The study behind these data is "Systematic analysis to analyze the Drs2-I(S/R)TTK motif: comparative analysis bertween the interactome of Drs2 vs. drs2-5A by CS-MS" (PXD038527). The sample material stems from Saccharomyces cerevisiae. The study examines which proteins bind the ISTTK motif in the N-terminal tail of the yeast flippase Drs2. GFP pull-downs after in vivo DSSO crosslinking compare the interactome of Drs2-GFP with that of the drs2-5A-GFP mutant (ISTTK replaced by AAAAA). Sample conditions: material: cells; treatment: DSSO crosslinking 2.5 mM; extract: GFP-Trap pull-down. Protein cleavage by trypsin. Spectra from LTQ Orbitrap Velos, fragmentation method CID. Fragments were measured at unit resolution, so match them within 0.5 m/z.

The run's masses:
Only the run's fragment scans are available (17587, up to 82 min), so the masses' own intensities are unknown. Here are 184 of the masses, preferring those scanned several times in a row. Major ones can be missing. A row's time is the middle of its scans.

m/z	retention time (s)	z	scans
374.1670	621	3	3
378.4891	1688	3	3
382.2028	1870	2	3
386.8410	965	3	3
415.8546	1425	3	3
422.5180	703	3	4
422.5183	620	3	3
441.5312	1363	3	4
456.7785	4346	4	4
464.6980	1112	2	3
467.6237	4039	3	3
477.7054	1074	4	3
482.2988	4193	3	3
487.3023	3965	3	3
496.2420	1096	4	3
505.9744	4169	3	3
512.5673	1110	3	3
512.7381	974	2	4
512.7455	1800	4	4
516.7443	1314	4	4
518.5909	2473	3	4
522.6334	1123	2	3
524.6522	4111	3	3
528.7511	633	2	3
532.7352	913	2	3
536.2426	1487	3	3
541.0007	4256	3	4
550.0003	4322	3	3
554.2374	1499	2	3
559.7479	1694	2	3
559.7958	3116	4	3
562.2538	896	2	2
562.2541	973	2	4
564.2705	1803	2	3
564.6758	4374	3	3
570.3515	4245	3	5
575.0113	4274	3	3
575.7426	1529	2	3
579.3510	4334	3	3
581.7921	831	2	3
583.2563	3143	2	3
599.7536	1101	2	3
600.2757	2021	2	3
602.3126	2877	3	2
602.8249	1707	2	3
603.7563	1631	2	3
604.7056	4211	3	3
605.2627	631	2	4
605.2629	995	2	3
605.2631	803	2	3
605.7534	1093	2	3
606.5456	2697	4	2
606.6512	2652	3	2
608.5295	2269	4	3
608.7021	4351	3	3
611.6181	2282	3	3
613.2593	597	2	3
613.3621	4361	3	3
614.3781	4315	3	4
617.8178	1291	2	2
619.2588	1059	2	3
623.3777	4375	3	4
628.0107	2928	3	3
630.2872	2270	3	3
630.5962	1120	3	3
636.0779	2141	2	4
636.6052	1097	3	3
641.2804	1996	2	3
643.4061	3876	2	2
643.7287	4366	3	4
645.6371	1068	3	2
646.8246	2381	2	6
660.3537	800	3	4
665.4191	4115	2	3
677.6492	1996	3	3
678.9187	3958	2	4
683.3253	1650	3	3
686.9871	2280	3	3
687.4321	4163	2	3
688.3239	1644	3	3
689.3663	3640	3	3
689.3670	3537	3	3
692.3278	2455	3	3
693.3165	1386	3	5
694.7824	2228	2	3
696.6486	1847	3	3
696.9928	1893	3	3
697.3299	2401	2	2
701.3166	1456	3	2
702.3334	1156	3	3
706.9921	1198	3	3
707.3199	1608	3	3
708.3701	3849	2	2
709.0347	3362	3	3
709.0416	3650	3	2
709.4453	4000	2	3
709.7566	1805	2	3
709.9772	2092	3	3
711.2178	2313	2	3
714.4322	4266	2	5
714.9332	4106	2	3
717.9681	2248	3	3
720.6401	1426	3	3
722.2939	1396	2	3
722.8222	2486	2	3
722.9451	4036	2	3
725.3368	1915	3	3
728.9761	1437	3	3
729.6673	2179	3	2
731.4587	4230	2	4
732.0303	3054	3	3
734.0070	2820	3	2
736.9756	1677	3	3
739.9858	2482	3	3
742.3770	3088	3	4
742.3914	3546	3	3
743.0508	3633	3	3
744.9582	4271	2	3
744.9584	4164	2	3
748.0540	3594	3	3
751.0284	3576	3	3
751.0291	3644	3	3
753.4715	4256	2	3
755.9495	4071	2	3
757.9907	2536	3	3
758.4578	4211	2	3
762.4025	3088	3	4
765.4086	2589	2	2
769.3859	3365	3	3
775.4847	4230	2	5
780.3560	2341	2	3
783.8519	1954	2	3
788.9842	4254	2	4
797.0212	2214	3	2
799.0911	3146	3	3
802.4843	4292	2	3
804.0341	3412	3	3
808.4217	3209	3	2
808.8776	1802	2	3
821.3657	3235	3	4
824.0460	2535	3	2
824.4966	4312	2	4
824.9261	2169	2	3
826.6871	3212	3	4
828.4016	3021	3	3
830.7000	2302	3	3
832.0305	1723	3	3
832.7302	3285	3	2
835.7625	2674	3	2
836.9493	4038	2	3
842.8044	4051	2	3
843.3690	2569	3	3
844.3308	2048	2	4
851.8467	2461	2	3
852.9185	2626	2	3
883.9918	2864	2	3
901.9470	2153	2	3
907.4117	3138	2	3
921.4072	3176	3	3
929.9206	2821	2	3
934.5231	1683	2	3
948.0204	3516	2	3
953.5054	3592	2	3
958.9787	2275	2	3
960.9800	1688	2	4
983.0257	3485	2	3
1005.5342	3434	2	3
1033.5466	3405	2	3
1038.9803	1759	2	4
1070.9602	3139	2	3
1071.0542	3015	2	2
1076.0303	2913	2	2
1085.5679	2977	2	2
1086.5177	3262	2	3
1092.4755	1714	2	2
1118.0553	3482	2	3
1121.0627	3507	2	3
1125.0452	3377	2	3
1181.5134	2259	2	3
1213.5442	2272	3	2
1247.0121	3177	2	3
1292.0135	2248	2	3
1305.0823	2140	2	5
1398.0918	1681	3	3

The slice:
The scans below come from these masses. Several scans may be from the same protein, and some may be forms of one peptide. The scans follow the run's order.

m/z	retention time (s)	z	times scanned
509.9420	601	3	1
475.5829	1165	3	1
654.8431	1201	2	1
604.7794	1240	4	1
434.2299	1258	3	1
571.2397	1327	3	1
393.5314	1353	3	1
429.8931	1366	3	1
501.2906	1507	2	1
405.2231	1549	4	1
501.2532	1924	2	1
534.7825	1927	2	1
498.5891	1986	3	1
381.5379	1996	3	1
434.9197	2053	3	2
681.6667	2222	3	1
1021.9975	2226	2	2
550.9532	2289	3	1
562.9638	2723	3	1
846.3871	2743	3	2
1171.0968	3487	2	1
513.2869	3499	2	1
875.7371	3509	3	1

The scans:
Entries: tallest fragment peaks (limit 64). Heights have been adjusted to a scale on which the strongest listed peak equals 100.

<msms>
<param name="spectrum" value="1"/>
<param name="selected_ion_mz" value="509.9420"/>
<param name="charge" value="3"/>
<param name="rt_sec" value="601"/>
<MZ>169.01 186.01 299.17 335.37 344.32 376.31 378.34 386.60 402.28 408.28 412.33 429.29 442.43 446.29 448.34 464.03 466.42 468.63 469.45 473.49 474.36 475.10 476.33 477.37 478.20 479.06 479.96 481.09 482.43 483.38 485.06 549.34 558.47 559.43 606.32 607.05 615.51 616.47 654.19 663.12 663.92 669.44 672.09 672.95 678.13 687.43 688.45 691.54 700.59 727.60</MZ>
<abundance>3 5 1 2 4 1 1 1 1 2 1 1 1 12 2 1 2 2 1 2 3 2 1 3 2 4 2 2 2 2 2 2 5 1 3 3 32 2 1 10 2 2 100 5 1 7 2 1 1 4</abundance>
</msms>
Matched peaks:
687.43 y6
344.32 y6^2
558.47 y10^2
615.51 y11^2 +N
672.09 y12^2 +L
186.01 b2 +GQ
663.12 y12-H2O^2
169.01 b2-NH3
688.45 y6 M+1
Peptide candidates:
- GQLNDGQKPVDKTK (confidence 99%)

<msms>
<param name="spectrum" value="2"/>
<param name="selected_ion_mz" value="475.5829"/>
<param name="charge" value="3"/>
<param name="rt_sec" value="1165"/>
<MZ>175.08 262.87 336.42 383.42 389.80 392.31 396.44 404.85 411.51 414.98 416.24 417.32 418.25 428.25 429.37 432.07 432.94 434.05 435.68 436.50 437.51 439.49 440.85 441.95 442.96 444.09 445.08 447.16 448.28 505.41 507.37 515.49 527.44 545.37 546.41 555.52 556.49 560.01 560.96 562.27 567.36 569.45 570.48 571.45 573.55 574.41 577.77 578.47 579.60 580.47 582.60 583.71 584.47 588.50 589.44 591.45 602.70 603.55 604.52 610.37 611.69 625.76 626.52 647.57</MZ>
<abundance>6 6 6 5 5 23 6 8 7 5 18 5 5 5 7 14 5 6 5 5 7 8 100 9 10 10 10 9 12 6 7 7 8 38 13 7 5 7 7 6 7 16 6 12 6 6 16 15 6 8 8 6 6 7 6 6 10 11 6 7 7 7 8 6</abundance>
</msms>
Matched peaks:
175.08 y1 +R
416.24 y4 +GAI
545.37 y5 +E
577.77 y11^2
440.85 b8^2
569.45 b11^2 +EGA
417.32 y4 M+1
546.41 y5 M+1
Peptide candidates:
- NRPRPSGN(deam)EGAIR (confidence 95%)

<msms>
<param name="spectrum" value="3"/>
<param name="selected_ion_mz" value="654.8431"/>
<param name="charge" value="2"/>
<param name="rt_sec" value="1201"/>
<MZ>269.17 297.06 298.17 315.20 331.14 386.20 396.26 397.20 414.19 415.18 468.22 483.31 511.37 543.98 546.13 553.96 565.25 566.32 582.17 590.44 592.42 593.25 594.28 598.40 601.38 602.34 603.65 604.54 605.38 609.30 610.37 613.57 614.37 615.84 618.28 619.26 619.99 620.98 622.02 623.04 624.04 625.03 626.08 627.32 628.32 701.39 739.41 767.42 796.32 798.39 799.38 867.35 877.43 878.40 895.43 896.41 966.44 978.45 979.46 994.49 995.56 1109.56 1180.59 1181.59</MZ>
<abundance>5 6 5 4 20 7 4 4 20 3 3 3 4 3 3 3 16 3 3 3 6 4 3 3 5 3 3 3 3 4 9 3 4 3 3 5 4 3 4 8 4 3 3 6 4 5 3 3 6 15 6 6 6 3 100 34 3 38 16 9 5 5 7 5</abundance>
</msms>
Matched peaks:
331.14 y3 +PSK
701.39 y7
798.39 y8 +P
895.43 y9 +P
994.49 y10 +V
1109.56 y11 +D
1180.59 y12 +A
315.20 b3 +KAD
414.19 b4 +V
511.37 b5 +P
978.45 b10
877.43 y9-H2O
297.06 b3-H2O
396.26 b4-H2O
397.20 b4-NH3
386.20 a4
483.31 a5
415.18 b4 M+1
799.38 y8 M+1
896.41 y9 M+1
979.46 b10 M+1
995.56 y10 M+1
1181.59 y12 M+1
Peptide candidates:
- KADVPPPSADPSK (confidence 99%)

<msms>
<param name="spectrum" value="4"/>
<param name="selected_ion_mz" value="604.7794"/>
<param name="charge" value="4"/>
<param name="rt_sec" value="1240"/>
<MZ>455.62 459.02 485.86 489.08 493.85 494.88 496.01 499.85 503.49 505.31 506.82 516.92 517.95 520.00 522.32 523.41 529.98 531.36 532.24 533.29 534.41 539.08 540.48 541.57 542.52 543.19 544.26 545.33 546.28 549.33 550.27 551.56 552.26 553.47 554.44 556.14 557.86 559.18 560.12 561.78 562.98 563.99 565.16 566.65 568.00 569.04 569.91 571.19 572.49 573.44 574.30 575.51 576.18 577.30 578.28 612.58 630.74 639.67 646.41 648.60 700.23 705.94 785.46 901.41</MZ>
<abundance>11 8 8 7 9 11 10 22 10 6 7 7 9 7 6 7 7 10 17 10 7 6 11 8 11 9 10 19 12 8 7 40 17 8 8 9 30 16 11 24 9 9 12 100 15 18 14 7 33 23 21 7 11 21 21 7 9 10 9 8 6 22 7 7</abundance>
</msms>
Matched peaks:
545.33 y5
646.41 y6 +T
561.78 b11^2
Peptide candidates:
- RAEGSHANSPDSSNSN(deam)GTTPISTK (confidence 40%)
- RAEGSHANSPDSSN(deam)SNGTTPISTK (confidence 5%)

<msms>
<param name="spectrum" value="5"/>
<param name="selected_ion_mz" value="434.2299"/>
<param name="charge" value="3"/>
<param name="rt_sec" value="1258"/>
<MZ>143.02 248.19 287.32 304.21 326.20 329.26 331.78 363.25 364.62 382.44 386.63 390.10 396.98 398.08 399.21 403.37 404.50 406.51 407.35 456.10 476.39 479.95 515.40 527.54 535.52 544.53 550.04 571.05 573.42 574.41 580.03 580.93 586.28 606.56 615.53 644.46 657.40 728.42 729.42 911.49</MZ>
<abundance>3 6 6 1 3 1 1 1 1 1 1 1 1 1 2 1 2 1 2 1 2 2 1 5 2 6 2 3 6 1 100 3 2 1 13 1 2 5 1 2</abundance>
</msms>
Matched peaks:
248.19 y2 +TK
476.39 y4 +ID
573.42 y5 +P
287.32 y5^2
644.46 y6 +A
479.95 y9^2 +KAD
544.53 y10^2 +E
580.03 y11^2 +A
615.53 y12^2 +A
143.02 b2 +AA
657.40 b7
728.42 b8 +A
527.54 b11^2 +PID
535.52 y10-H2O^2
571.05 y11-H2O^2
326.20 b4-NH3
574.41 y5 M+1
729.42 b8 M+1
Peptide candidates:
- AAAEKADAPIDTK (confidence 99%)

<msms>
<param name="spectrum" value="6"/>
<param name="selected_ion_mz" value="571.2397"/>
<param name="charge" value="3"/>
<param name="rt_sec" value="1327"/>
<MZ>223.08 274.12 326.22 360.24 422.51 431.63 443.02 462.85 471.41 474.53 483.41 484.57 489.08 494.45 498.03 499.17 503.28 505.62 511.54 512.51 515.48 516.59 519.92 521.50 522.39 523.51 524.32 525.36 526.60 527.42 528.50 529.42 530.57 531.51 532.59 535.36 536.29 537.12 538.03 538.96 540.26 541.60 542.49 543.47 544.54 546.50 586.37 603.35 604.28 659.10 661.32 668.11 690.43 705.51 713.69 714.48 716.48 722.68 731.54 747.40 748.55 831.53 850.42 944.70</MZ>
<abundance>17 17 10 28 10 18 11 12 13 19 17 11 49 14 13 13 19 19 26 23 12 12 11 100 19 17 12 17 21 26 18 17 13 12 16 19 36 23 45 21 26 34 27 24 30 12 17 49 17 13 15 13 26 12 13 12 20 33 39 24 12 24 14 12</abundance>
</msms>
Matched peaks:
360.24 y3 +NAR
603.35 y5 +NE
690.43 y6 +S
747.40 y7 +G
489.08 y9^2 +NN(deam)
731.54 y13^2
850.42 b7
483.41 b8^2 +N(deam)
748.55 y7 M+1
Peptide candidates:
- SYSHFNNN(deam)GSNENAR (confidence 85%)
- SYSHFNN(deam)NGSNENAR (confidence 5%)

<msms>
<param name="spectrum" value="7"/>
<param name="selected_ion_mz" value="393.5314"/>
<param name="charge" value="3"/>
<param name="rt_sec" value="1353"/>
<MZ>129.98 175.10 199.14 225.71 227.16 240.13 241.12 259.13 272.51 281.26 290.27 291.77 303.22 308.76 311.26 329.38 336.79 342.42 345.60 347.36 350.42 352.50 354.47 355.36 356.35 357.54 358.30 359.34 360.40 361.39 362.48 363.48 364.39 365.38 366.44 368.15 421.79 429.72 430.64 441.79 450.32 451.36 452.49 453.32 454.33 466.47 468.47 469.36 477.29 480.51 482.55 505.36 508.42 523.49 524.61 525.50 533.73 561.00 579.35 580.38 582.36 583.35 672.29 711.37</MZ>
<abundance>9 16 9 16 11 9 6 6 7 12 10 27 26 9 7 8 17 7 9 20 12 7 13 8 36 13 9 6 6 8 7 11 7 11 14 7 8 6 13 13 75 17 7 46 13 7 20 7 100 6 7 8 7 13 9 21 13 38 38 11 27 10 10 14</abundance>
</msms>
Matched peaks:
175.10 y1 +R
303.22 y2 +Q
450.32 y3 +F
579.35 y4 +E
290.27 y4^2
525.50 y9^2
329.38 b3 +EKA
365.38 b7^2
240.13 b2-H2O
311.26 b3-H2O
356.35 b7-H2O^2
451.36 y3 M+1
580.38 y4 M+1
Peptide candidates:
- EKAAAEEFQR (confidence 99%)

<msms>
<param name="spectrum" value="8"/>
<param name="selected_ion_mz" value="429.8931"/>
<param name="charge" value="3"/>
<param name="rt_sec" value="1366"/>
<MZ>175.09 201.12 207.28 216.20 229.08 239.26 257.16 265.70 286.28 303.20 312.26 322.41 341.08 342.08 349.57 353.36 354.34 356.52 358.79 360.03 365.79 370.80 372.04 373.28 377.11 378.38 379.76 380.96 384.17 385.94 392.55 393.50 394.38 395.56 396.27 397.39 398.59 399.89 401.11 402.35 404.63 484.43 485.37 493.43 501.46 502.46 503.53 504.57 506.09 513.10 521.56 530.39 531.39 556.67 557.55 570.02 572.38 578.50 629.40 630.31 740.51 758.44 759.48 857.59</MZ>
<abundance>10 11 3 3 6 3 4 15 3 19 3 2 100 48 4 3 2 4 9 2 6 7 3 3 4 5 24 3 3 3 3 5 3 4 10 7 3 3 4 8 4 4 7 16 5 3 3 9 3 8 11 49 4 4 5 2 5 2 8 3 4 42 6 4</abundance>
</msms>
Matched peaks:
175.09 y1 +R
303.20 y2 +Q
530.39 y4 +VQ
265.70 y4^2
358.79 y6^2 +GE
402.35 y7^2 +S
485.37 b5
572.38 b6 +S
629.40 b7 +G
758.44 b8 +E
379.76 b8^2
857.59 b9 +V
493.43 b10^2 +Q
521.56 y10-H2O^2
396.27 b4-H2O
201.12 a2
531.39 y4 M+1
630.31 b7 M+1
759.48 b8 M+1
Peptide candidates:
- DLKGASGEVQQR (confidence 99%)

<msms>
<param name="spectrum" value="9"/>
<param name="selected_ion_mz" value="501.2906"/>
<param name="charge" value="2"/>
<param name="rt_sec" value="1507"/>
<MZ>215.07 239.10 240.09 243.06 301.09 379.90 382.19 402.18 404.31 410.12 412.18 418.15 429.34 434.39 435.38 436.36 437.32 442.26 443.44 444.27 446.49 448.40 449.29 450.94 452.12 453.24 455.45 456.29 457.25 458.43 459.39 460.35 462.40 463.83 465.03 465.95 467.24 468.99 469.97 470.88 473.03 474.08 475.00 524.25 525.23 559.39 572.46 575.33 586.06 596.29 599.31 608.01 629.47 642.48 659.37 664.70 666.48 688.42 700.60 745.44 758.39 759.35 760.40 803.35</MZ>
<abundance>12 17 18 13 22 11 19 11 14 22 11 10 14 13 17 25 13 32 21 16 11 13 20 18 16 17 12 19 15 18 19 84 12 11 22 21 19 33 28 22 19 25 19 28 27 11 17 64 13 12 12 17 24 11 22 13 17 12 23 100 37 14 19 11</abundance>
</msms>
Matched peaks:
460.35 y4
575.33 y5 +D
688.42 y6 +I
745.44 y7 +G
629.47 b6
239.10 b2-H2O
240.09 b2-NH3
524.25 b5-H2O
Peptide candidates:
- QKGIDSVVR (confidence 99%)

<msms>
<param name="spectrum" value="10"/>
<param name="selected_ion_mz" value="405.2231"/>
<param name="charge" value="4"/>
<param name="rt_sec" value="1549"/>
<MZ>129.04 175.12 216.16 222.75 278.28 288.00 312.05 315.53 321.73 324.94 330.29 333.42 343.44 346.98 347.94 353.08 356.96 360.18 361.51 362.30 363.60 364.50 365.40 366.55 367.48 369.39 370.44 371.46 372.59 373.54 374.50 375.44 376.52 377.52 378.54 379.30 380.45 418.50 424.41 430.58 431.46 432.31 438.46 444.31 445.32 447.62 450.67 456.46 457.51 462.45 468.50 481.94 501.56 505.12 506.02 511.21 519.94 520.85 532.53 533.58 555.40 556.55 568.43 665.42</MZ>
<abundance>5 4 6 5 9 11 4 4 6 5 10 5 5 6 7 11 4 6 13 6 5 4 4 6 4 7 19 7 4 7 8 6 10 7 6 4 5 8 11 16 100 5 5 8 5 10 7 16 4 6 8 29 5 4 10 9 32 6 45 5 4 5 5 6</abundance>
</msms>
Matched peaks:
175.12 y1 +R
665.42 y5
431.46 y7^2 +PV
288.00 y7^3
481.94 y8^2 +T
532.53 y9^2 +T
430.58 y11^3 +PQ
511.21 y13^3 +KN
216.16 b2 +SK
330.29 b3 +N
555.40 b5 +PQ
278.28 b5^2
370.44 b7-H2O^2
Peptide candidates:
- SKNPQTTPVNFTKR (confidence 98%)

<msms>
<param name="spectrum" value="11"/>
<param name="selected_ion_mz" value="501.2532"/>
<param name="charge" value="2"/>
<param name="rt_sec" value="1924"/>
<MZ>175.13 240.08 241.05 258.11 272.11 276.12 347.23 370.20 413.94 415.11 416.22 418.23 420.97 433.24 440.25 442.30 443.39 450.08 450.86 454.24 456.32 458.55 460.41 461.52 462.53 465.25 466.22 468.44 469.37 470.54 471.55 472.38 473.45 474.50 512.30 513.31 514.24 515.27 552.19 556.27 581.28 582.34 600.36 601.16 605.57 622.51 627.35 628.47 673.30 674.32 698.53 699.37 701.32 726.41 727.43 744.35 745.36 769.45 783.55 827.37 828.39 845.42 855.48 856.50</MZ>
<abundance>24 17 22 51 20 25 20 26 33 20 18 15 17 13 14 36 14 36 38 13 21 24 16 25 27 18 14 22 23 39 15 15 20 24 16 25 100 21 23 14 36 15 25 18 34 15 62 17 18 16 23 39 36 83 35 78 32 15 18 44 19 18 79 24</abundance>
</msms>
Matched peaks:
175.13 y1 +R
581.28 y4 +MFQ
744.35 y5 +Y
450.86 y6^2 +R
258.11 b2 +TR
552.19 b4 +YM
699.37 b5 +F
827.37 b6 +Q
433.24 y3-NH3
240.08 b2-H2O
241.05 b2-NH3
582.34 y4 M+1
745.36 y5 M+1
828.39 b6 M+1
Peptide candidates:
- TRYMFQR (confidence 99%)

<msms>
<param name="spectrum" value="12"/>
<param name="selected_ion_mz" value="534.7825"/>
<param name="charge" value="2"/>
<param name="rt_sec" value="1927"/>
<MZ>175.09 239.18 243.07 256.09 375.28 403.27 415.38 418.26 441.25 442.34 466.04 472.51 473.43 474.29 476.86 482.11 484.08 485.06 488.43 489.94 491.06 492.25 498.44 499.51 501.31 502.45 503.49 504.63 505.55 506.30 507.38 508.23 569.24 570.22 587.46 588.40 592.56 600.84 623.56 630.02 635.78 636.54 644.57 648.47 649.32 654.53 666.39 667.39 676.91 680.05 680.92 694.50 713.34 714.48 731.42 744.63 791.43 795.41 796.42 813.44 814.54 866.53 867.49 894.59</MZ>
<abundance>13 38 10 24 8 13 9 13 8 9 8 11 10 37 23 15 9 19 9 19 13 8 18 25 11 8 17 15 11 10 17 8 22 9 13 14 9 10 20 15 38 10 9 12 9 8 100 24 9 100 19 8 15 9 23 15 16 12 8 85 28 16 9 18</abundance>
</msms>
Matched peaks:
175.09 y1 +R
569.24 y5
666.39 y6 +P
813.44 y7 +F
256.09 b2 +VR
403.27 b3 +F
587.46 b5 +PS
644.57 b6 +G
731.42 b7 +S
894.59 b8 +Y
239.18 b2-NH3
713.34 b7-H2O
375.28 a3
570.22 y5 M+1
667.39 y6 M+1
814.54 y7 M+1
Peptide candidates:
- VRFPSGSYR (confidence 99%)

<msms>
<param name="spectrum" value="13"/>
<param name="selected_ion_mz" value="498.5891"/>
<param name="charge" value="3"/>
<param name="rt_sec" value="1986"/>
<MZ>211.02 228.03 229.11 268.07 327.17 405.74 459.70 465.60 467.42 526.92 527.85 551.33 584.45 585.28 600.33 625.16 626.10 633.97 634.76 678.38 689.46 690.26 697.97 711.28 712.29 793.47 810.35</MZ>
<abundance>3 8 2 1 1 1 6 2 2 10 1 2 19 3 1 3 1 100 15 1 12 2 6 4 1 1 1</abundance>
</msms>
Matched peaks:
551.33 y4
711.28 y5 +C(cam)
810.35 y6 +V
526.92 y8^2 +NK
584.45 y9^2 +D
633.97 y10^2 +V
697.97 y11^2 +Q
465.60 y11^3
228.03 b2 +VQ
327.17 b3 +V
689.46 y11-NH3^2
211.02 b2-NH3
712.29 y5 M+1
Peptide candidates:
- VQVDNKVC(cam)FQTR (confidence 99%)

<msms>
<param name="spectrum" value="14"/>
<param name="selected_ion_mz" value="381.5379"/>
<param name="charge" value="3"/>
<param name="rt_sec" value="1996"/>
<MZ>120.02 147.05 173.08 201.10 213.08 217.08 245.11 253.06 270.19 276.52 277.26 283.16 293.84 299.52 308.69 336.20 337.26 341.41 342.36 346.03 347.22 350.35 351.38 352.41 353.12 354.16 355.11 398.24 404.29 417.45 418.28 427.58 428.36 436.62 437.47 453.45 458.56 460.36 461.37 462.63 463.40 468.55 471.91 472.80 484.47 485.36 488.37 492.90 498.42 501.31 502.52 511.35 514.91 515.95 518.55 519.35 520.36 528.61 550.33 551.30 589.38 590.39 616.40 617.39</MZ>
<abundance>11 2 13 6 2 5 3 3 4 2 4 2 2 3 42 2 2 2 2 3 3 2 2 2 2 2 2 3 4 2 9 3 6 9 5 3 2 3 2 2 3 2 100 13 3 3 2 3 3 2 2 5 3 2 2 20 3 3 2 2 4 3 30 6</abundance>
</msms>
Matched peaks:
511.35 y4
471.91 y8^2
201.10 b2 +SL
519.35 b5 +SC(cam)A
270.19 b3-H2O
173.08 a2
520.36 b5 M+1
Peptide candidates:
- SLSC(cam)AINHIK (confidence 98%)

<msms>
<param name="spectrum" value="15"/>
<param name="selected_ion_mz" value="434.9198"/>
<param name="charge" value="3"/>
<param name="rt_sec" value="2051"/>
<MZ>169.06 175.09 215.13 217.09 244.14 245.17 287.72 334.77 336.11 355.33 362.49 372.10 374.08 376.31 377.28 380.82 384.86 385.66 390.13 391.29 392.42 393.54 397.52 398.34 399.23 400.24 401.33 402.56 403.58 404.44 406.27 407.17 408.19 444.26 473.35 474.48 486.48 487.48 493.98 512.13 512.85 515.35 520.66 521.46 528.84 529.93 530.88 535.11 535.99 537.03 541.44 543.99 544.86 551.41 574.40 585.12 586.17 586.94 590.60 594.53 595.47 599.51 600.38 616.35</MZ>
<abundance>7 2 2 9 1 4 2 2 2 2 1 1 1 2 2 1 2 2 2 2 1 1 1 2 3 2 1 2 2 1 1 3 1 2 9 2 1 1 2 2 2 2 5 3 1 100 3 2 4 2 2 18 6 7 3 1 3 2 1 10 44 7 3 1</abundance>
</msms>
Matched peaks:
473.35 y4
574.40 y5 +T
529.93 y10^2
595.47 y11^2 +M
245.17 b2 +IM
217.09 a2
474.48 y4 M+1
Peptide candidates:
- IMLNSGITPTKK (confidence 99%)

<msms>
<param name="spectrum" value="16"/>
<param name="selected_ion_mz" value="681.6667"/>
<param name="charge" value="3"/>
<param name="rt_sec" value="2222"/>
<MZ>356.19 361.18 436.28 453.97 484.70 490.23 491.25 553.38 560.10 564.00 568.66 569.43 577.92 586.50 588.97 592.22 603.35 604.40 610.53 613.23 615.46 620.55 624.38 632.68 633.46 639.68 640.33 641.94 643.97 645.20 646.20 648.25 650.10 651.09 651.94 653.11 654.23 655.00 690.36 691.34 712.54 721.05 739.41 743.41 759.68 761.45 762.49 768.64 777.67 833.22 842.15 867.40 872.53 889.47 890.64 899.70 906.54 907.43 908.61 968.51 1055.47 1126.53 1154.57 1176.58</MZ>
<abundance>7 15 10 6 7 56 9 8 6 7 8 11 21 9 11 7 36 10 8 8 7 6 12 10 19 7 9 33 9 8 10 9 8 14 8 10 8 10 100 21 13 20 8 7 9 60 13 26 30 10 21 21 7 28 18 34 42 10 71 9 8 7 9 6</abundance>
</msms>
Matched peaks:
361.18 y3 +EGR
490.23 y4 +E
603.35 y5 +L
690.36 y6 +S
761.45 y7 +A
889.47 y8 +Q
1176.58 y11 +TGE
588.97 y11^2
653.11 y12^2 +Q
908.61 y16^2
553.38 b5
739.41 b6 +W
867.40 b7 +Q
968.51 b8 +T
484.70 b8^2
1154.57 b10 +GE
577.92 b10^2
641.94 b11^2 +Q
721.05 b13^2 +AS
777.67 b14^2 +L
842.15 b15^2 +E
906.54 b16^2 +E
743.41 y7-H2O
643.97 y12-H2O^2
768.64 b14-H2O^2
491.25 y4 M+1
604.40 y5 M+1
691.34 y6 M+1
762.49 y7 M+1
890.64 y8 M+1
Peptide candidates:
- KVPNNWQTGEQASLEEGR (confidence 99%)

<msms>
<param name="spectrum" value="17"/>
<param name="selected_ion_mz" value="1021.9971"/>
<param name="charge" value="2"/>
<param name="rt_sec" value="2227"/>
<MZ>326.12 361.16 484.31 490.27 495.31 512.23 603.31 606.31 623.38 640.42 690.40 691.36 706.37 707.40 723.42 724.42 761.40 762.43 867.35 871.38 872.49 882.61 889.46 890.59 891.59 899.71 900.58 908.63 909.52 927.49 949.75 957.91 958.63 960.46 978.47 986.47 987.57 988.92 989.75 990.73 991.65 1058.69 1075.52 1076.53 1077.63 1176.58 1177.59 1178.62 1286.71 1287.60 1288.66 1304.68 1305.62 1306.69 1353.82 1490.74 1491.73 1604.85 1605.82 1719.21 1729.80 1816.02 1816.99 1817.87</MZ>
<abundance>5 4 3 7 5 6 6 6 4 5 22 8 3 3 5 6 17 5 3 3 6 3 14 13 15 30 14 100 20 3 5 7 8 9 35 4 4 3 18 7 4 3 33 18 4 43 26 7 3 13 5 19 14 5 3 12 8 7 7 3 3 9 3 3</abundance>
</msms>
Same neutral mass as scan 16, in a different charge state and at about the same time. Recurring here: scan 16's y3, y4, y5, y6, y7, y8, y11 and y16^2.
Matched peaks:
361.16 y3 +EGR
490.27 y4 +E
603.31 y5 +L
690.40 y6 +S
761.40 y7 +A
889.46 y8 +Q
1075.52 y10 +GE
1176.58 y11 +T
1304.68 y12 +Q
1490.74 y13 +W
1604.85 y14 +N
1816.02 y16 +PN
908.63 y16^2
957.91 y17^2 +V
867.35 b7
1353.82 b12
871.38 y8-H2O
872.49 y8-NH3
1286.71 y12-H2O
1287.60 y12-NH3
899.71 y16-H2O^2
691.36 y6 M+1
762.43 y7 M+1
1076.53 y10 M+1
1177.59 y11 M+1
1288.66 y12-NH3 M+1
1305.62 y12 M+1
1491.73 y13 M+1
1605.82 y14 M+1
1816.99 y16 M+1
Peptide candidates:
- KVPNNWQTGEQASLEEGR (confidence 99%)

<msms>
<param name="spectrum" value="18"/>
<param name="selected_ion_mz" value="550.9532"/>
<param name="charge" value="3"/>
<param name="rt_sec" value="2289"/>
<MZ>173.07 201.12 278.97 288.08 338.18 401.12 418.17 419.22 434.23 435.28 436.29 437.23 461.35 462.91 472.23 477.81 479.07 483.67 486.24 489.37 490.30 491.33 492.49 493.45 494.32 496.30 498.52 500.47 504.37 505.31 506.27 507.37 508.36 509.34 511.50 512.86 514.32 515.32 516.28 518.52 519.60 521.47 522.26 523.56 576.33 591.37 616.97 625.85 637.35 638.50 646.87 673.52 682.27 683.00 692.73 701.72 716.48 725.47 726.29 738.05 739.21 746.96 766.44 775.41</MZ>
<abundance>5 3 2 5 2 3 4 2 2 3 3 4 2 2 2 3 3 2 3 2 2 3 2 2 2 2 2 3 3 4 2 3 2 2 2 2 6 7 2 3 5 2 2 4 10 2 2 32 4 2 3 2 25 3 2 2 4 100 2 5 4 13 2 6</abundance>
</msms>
Matched peaks:
338.18 y2 +YR
437.23 y3 +V
637.35 y5 +SL
576.33 y9^2
625.85 y10^2 +V
682.27 y11^2 +I
746.96 y12^2 +E
775.41 y13^2 +G
288.08 b3 +TGE
401.12 b4 +I
638.50 y5 M+1
Peptide candidates:
- TGEIVNRDESLVYR (confidence 99%)

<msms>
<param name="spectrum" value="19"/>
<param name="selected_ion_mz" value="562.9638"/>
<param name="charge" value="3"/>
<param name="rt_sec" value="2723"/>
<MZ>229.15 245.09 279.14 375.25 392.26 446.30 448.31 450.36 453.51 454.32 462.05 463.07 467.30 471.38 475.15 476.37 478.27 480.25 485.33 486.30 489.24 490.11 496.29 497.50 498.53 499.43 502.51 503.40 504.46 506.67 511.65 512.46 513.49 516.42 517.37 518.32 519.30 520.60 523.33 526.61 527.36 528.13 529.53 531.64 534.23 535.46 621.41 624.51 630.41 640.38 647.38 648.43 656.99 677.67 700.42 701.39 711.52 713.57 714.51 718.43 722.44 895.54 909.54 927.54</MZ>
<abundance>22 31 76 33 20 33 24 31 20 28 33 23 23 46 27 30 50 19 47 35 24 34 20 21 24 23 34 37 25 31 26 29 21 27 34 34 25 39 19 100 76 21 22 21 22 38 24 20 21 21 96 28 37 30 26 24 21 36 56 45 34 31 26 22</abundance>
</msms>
Matched peaks:
446.30 y4
647.38 y6 +SN
718.43 y7 +A
534.23 y16^3
485.33 b10^2
621.41 b13^2 +ASN
700.42 y7-H2O
375.25 y3 or b4
476.37 b10-H2O^2 or y14^3
656.99 y13^2 or b14^2
713.57 y14^2 or b15^2
648.43 y6 M+1
Peptide candidates:
- SSSIHSIGSLASNALSR (confidence 90%)

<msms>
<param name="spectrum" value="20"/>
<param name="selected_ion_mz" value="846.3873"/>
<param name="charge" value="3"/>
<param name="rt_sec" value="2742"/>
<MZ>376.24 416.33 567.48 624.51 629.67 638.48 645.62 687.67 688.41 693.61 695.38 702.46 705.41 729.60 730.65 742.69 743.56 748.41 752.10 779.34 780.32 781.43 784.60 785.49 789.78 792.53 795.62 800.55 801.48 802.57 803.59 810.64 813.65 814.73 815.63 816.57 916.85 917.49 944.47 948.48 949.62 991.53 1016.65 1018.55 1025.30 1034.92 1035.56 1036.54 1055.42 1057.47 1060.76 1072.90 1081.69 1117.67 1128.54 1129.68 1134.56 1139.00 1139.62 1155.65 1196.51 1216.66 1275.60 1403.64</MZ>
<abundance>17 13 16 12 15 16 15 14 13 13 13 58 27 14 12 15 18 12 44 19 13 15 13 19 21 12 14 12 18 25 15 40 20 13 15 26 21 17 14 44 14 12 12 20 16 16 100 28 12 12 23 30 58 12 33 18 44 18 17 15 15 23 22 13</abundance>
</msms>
Matched peaks:
376.24 y3 +N(deam)NK
705.41 y6 +DTI
948.48 y8 +NE
1035.56 y9 +S
1134.56 y10 +V
1155.65 y20^2
779.34 b7
1057.47 b9 +DY
1128.54 b10 +A
1275.60 b11 +F
638.48 b11^2
1403.64 b12 +Q
702.46 b12^2
752.10 b13^2 +V
795.62 b14^2 +S
916.85 b16^2 +NE
1025.30 b18^2 +DT
1081.69 b19^2 +I
1139.00 b20^2 +N(deam)
1196.51 b21^2 +N
949.62 y8 M+1
1036.54 y9 M+1
1129.68 b10 M+1
Peptide candidates:
- LNADVEHDYAFQVSNEDTIN(deam)NK (confidence 65%)
- LNADVEHDYAFQVSNEDTINN(deam)K (confidence 25%)
- LNADVEHDYAFQVSN(deam)EDTINNK (confidence 5%)

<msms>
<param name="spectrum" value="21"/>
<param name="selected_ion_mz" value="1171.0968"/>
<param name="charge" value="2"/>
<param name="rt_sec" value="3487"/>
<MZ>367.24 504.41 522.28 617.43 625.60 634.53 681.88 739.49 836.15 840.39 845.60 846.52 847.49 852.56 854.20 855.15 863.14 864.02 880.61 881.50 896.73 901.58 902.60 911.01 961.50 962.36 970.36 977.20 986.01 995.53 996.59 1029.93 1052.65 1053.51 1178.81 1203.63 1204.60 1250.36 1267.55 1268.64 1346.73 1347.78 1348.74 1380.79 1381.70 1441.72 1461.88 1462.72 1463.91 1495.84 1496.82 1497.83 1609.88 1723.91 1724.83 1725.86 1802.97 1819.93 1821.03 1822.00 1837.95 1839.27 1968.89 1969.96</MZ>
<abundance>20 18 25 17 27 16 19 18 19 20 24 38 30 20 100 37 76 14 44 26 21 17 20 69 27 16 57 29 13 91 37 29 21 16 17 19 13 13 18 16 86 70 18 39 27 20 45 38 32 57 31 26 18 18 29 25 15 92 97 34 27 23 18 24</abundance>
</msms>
Matched peaks:
522.28 y4
1267.55 y10
634.53 y10^2
1380.79 y11 +L
1968.89 y16
961.50 b9
1819.93 b16
504.41 y4-H2O
1837.95 y15-NH3
1802.97 b16-NH3
962.36 b9 M+1
1268.64 y10 M+1
1381.70 y11 M+1
1821.03 b16 M+1
1969.96 y16 M+1
Peptide candidates:
- ATAENEFVVLKKDVDC(cam)AYLR (confidence 90%)

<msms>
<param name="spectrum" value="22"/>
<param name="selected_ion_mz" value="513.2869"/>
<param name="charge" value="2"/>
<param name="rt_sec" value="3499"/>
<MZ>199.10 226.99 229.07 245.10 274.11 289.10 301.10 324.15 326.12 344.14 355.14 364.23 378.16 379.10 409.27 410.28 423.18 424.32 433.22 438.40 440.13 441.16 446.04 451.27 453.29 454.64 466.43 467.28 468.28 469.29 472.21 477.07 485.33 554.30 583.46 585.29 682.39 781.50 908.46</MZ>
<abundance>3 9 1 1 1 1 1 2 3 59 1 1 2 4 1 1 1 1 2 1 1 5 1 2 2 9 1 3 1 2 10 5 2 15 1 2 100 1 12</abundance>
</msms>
Matched peaks: -
Peptide candidates: no reliable match

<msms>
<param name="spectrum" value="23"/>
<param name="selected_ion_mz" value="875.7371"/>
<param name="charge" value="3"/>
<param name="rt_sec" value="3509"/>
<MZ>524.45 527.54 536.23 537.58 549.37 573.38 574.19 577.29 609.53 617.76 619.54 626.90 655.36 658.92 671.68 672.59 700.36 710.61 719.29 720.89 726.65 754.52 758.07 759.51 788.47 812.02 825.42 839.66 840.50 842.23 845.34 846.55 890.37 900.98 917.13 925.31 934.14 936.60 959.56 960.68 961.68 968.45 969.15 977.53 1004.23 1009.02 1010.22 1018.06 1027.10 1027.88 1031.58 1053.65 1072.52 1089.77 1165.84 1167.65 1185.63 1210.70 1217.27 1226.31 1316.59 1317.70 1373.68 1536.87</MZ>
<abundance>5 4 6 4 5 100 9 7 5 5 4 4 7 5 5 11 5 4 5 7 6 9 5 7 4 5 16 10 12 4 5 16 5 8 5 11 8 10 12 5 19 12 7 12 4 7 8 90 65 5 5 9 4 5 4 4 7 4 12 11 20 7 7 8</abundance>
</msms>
Matched peaks:
573.38 y5
672.59 y6 +V
759.51 y7 +S
846.55 y8 +S
961.68 y9 +D
1089.77 y10 +Q
626.90 y11^2 +Y
720.89 y13^2 +MG
900.98 y16^2 +SC(cam)L
936.60 y17^2 +A
1010.22 y18^2 +F
1053.65 y19^2 +S
754.52 b6
825.42 b7 +A
1072.52 b9 +SC(cam)
1185.63 b10 +L
1316.59 b11 +M
658.92 b11^2
1373.68 b12 +G
934.14 b16^2
977.53 b17^2 +S
1027.10 b18^2 +V
1226.31 b22^2
1167.65 b10-H2O
968.45 b17-H2O^2
1018.06 b18-H2O^2
1217.27 b22-H2O^2
1536.87 b13 or y14-NH3
574.19 y5 M+1
1317.70 b11 M+1
Peptide candidates:
- IYDQSFASC(cam)LMGYQDSSVPSTIR (confidence 99%)

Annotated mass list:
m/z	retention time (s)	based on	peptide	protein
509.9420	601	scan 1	GQLNDGQKPVDKTK	EMP47
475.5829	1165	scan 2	NRPRPSGN(deam)EGAIR	STM1
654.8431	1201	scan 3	KADVPPPSADPSK	STM1
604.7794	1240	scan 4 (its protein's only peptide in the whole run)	RAEGSHANSPDSSNSN(deam)GTTPISTK (only a guess)	GNP1, if the peptide is right (rests on one peptide)
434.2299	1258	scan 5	AAAEKADAPIDTK	KRE2
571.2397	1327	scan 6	SYSHFNNN(deam)GSNENAR (site uncertain)	FLC2
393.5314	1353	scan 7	EKAAAEEFQR	SHE10
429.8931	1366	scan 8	DLKGASGEVQQR	DNF1
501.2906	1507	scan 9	QKGIDSVVR	RPL32
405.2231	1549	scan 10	SKNPQTTPVNFTKR	GPT2
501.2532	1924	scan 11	TRYMFQR	RPL21A (or a close relative)
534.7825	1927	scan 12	VRFPSGSYR	EMP47
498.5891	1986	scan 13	VQVDNKVC(cam)FQTR	EMP47
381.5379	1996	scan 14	SLSC(cam)AINHIK	TRS120
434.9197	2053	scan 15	IMLNSGITPTKK	DNF1
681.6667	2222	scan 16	KVPNNWQTGEQASLEEGR	EMP47
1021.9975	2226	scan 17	KVPNNWQTGEQASLEEGR	EMP47
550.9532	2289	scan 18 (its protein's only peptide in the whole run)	TGEIVNRDESLVYR	YOS9 (rests on one peptide)
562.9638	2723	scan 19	SSSIHSIGSLASNALSR	GPT2
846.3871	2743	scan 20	LNADVEHDYAFQVSNEDTIN(deam)NK (site uncertain)	GSF2
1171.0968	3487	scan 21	ATAENEFVVLKKDVDC(cam)AYLR	-
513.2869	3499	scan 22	no label	-
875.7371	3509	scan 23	IYDQSFASC(cam)LMGYQDSSVPSTIR	EMP47

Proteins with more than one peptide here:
- Scans 1, 12, 13, 16, 17 and 23: 5 peptides of Protein EMP47 (EMP47, P43555). These scans cover residues 54-71, 157-193, 206-217 and 219-227 of its 445 residues.
- Scans 2 and 3: 2 peptides of Suppressor protein STM1 (STM1, P39015). These scans cover residues 34-46 and 50-62 of its 273 residues.
- Scans 8 and 15: 2 peptides of Phospholipid-transporting ATPase DNF1 (DNF1, P32660). These scans cover residues 531-542 and 754-765 of its 1571 residues.
- Scans 10 and 19: 2 peptides of Glycerol-3-phosphate O-acyltransferase 2 (GPT2, P36148). These scans cover residues 167-180 and 649-665 of its 743 residues.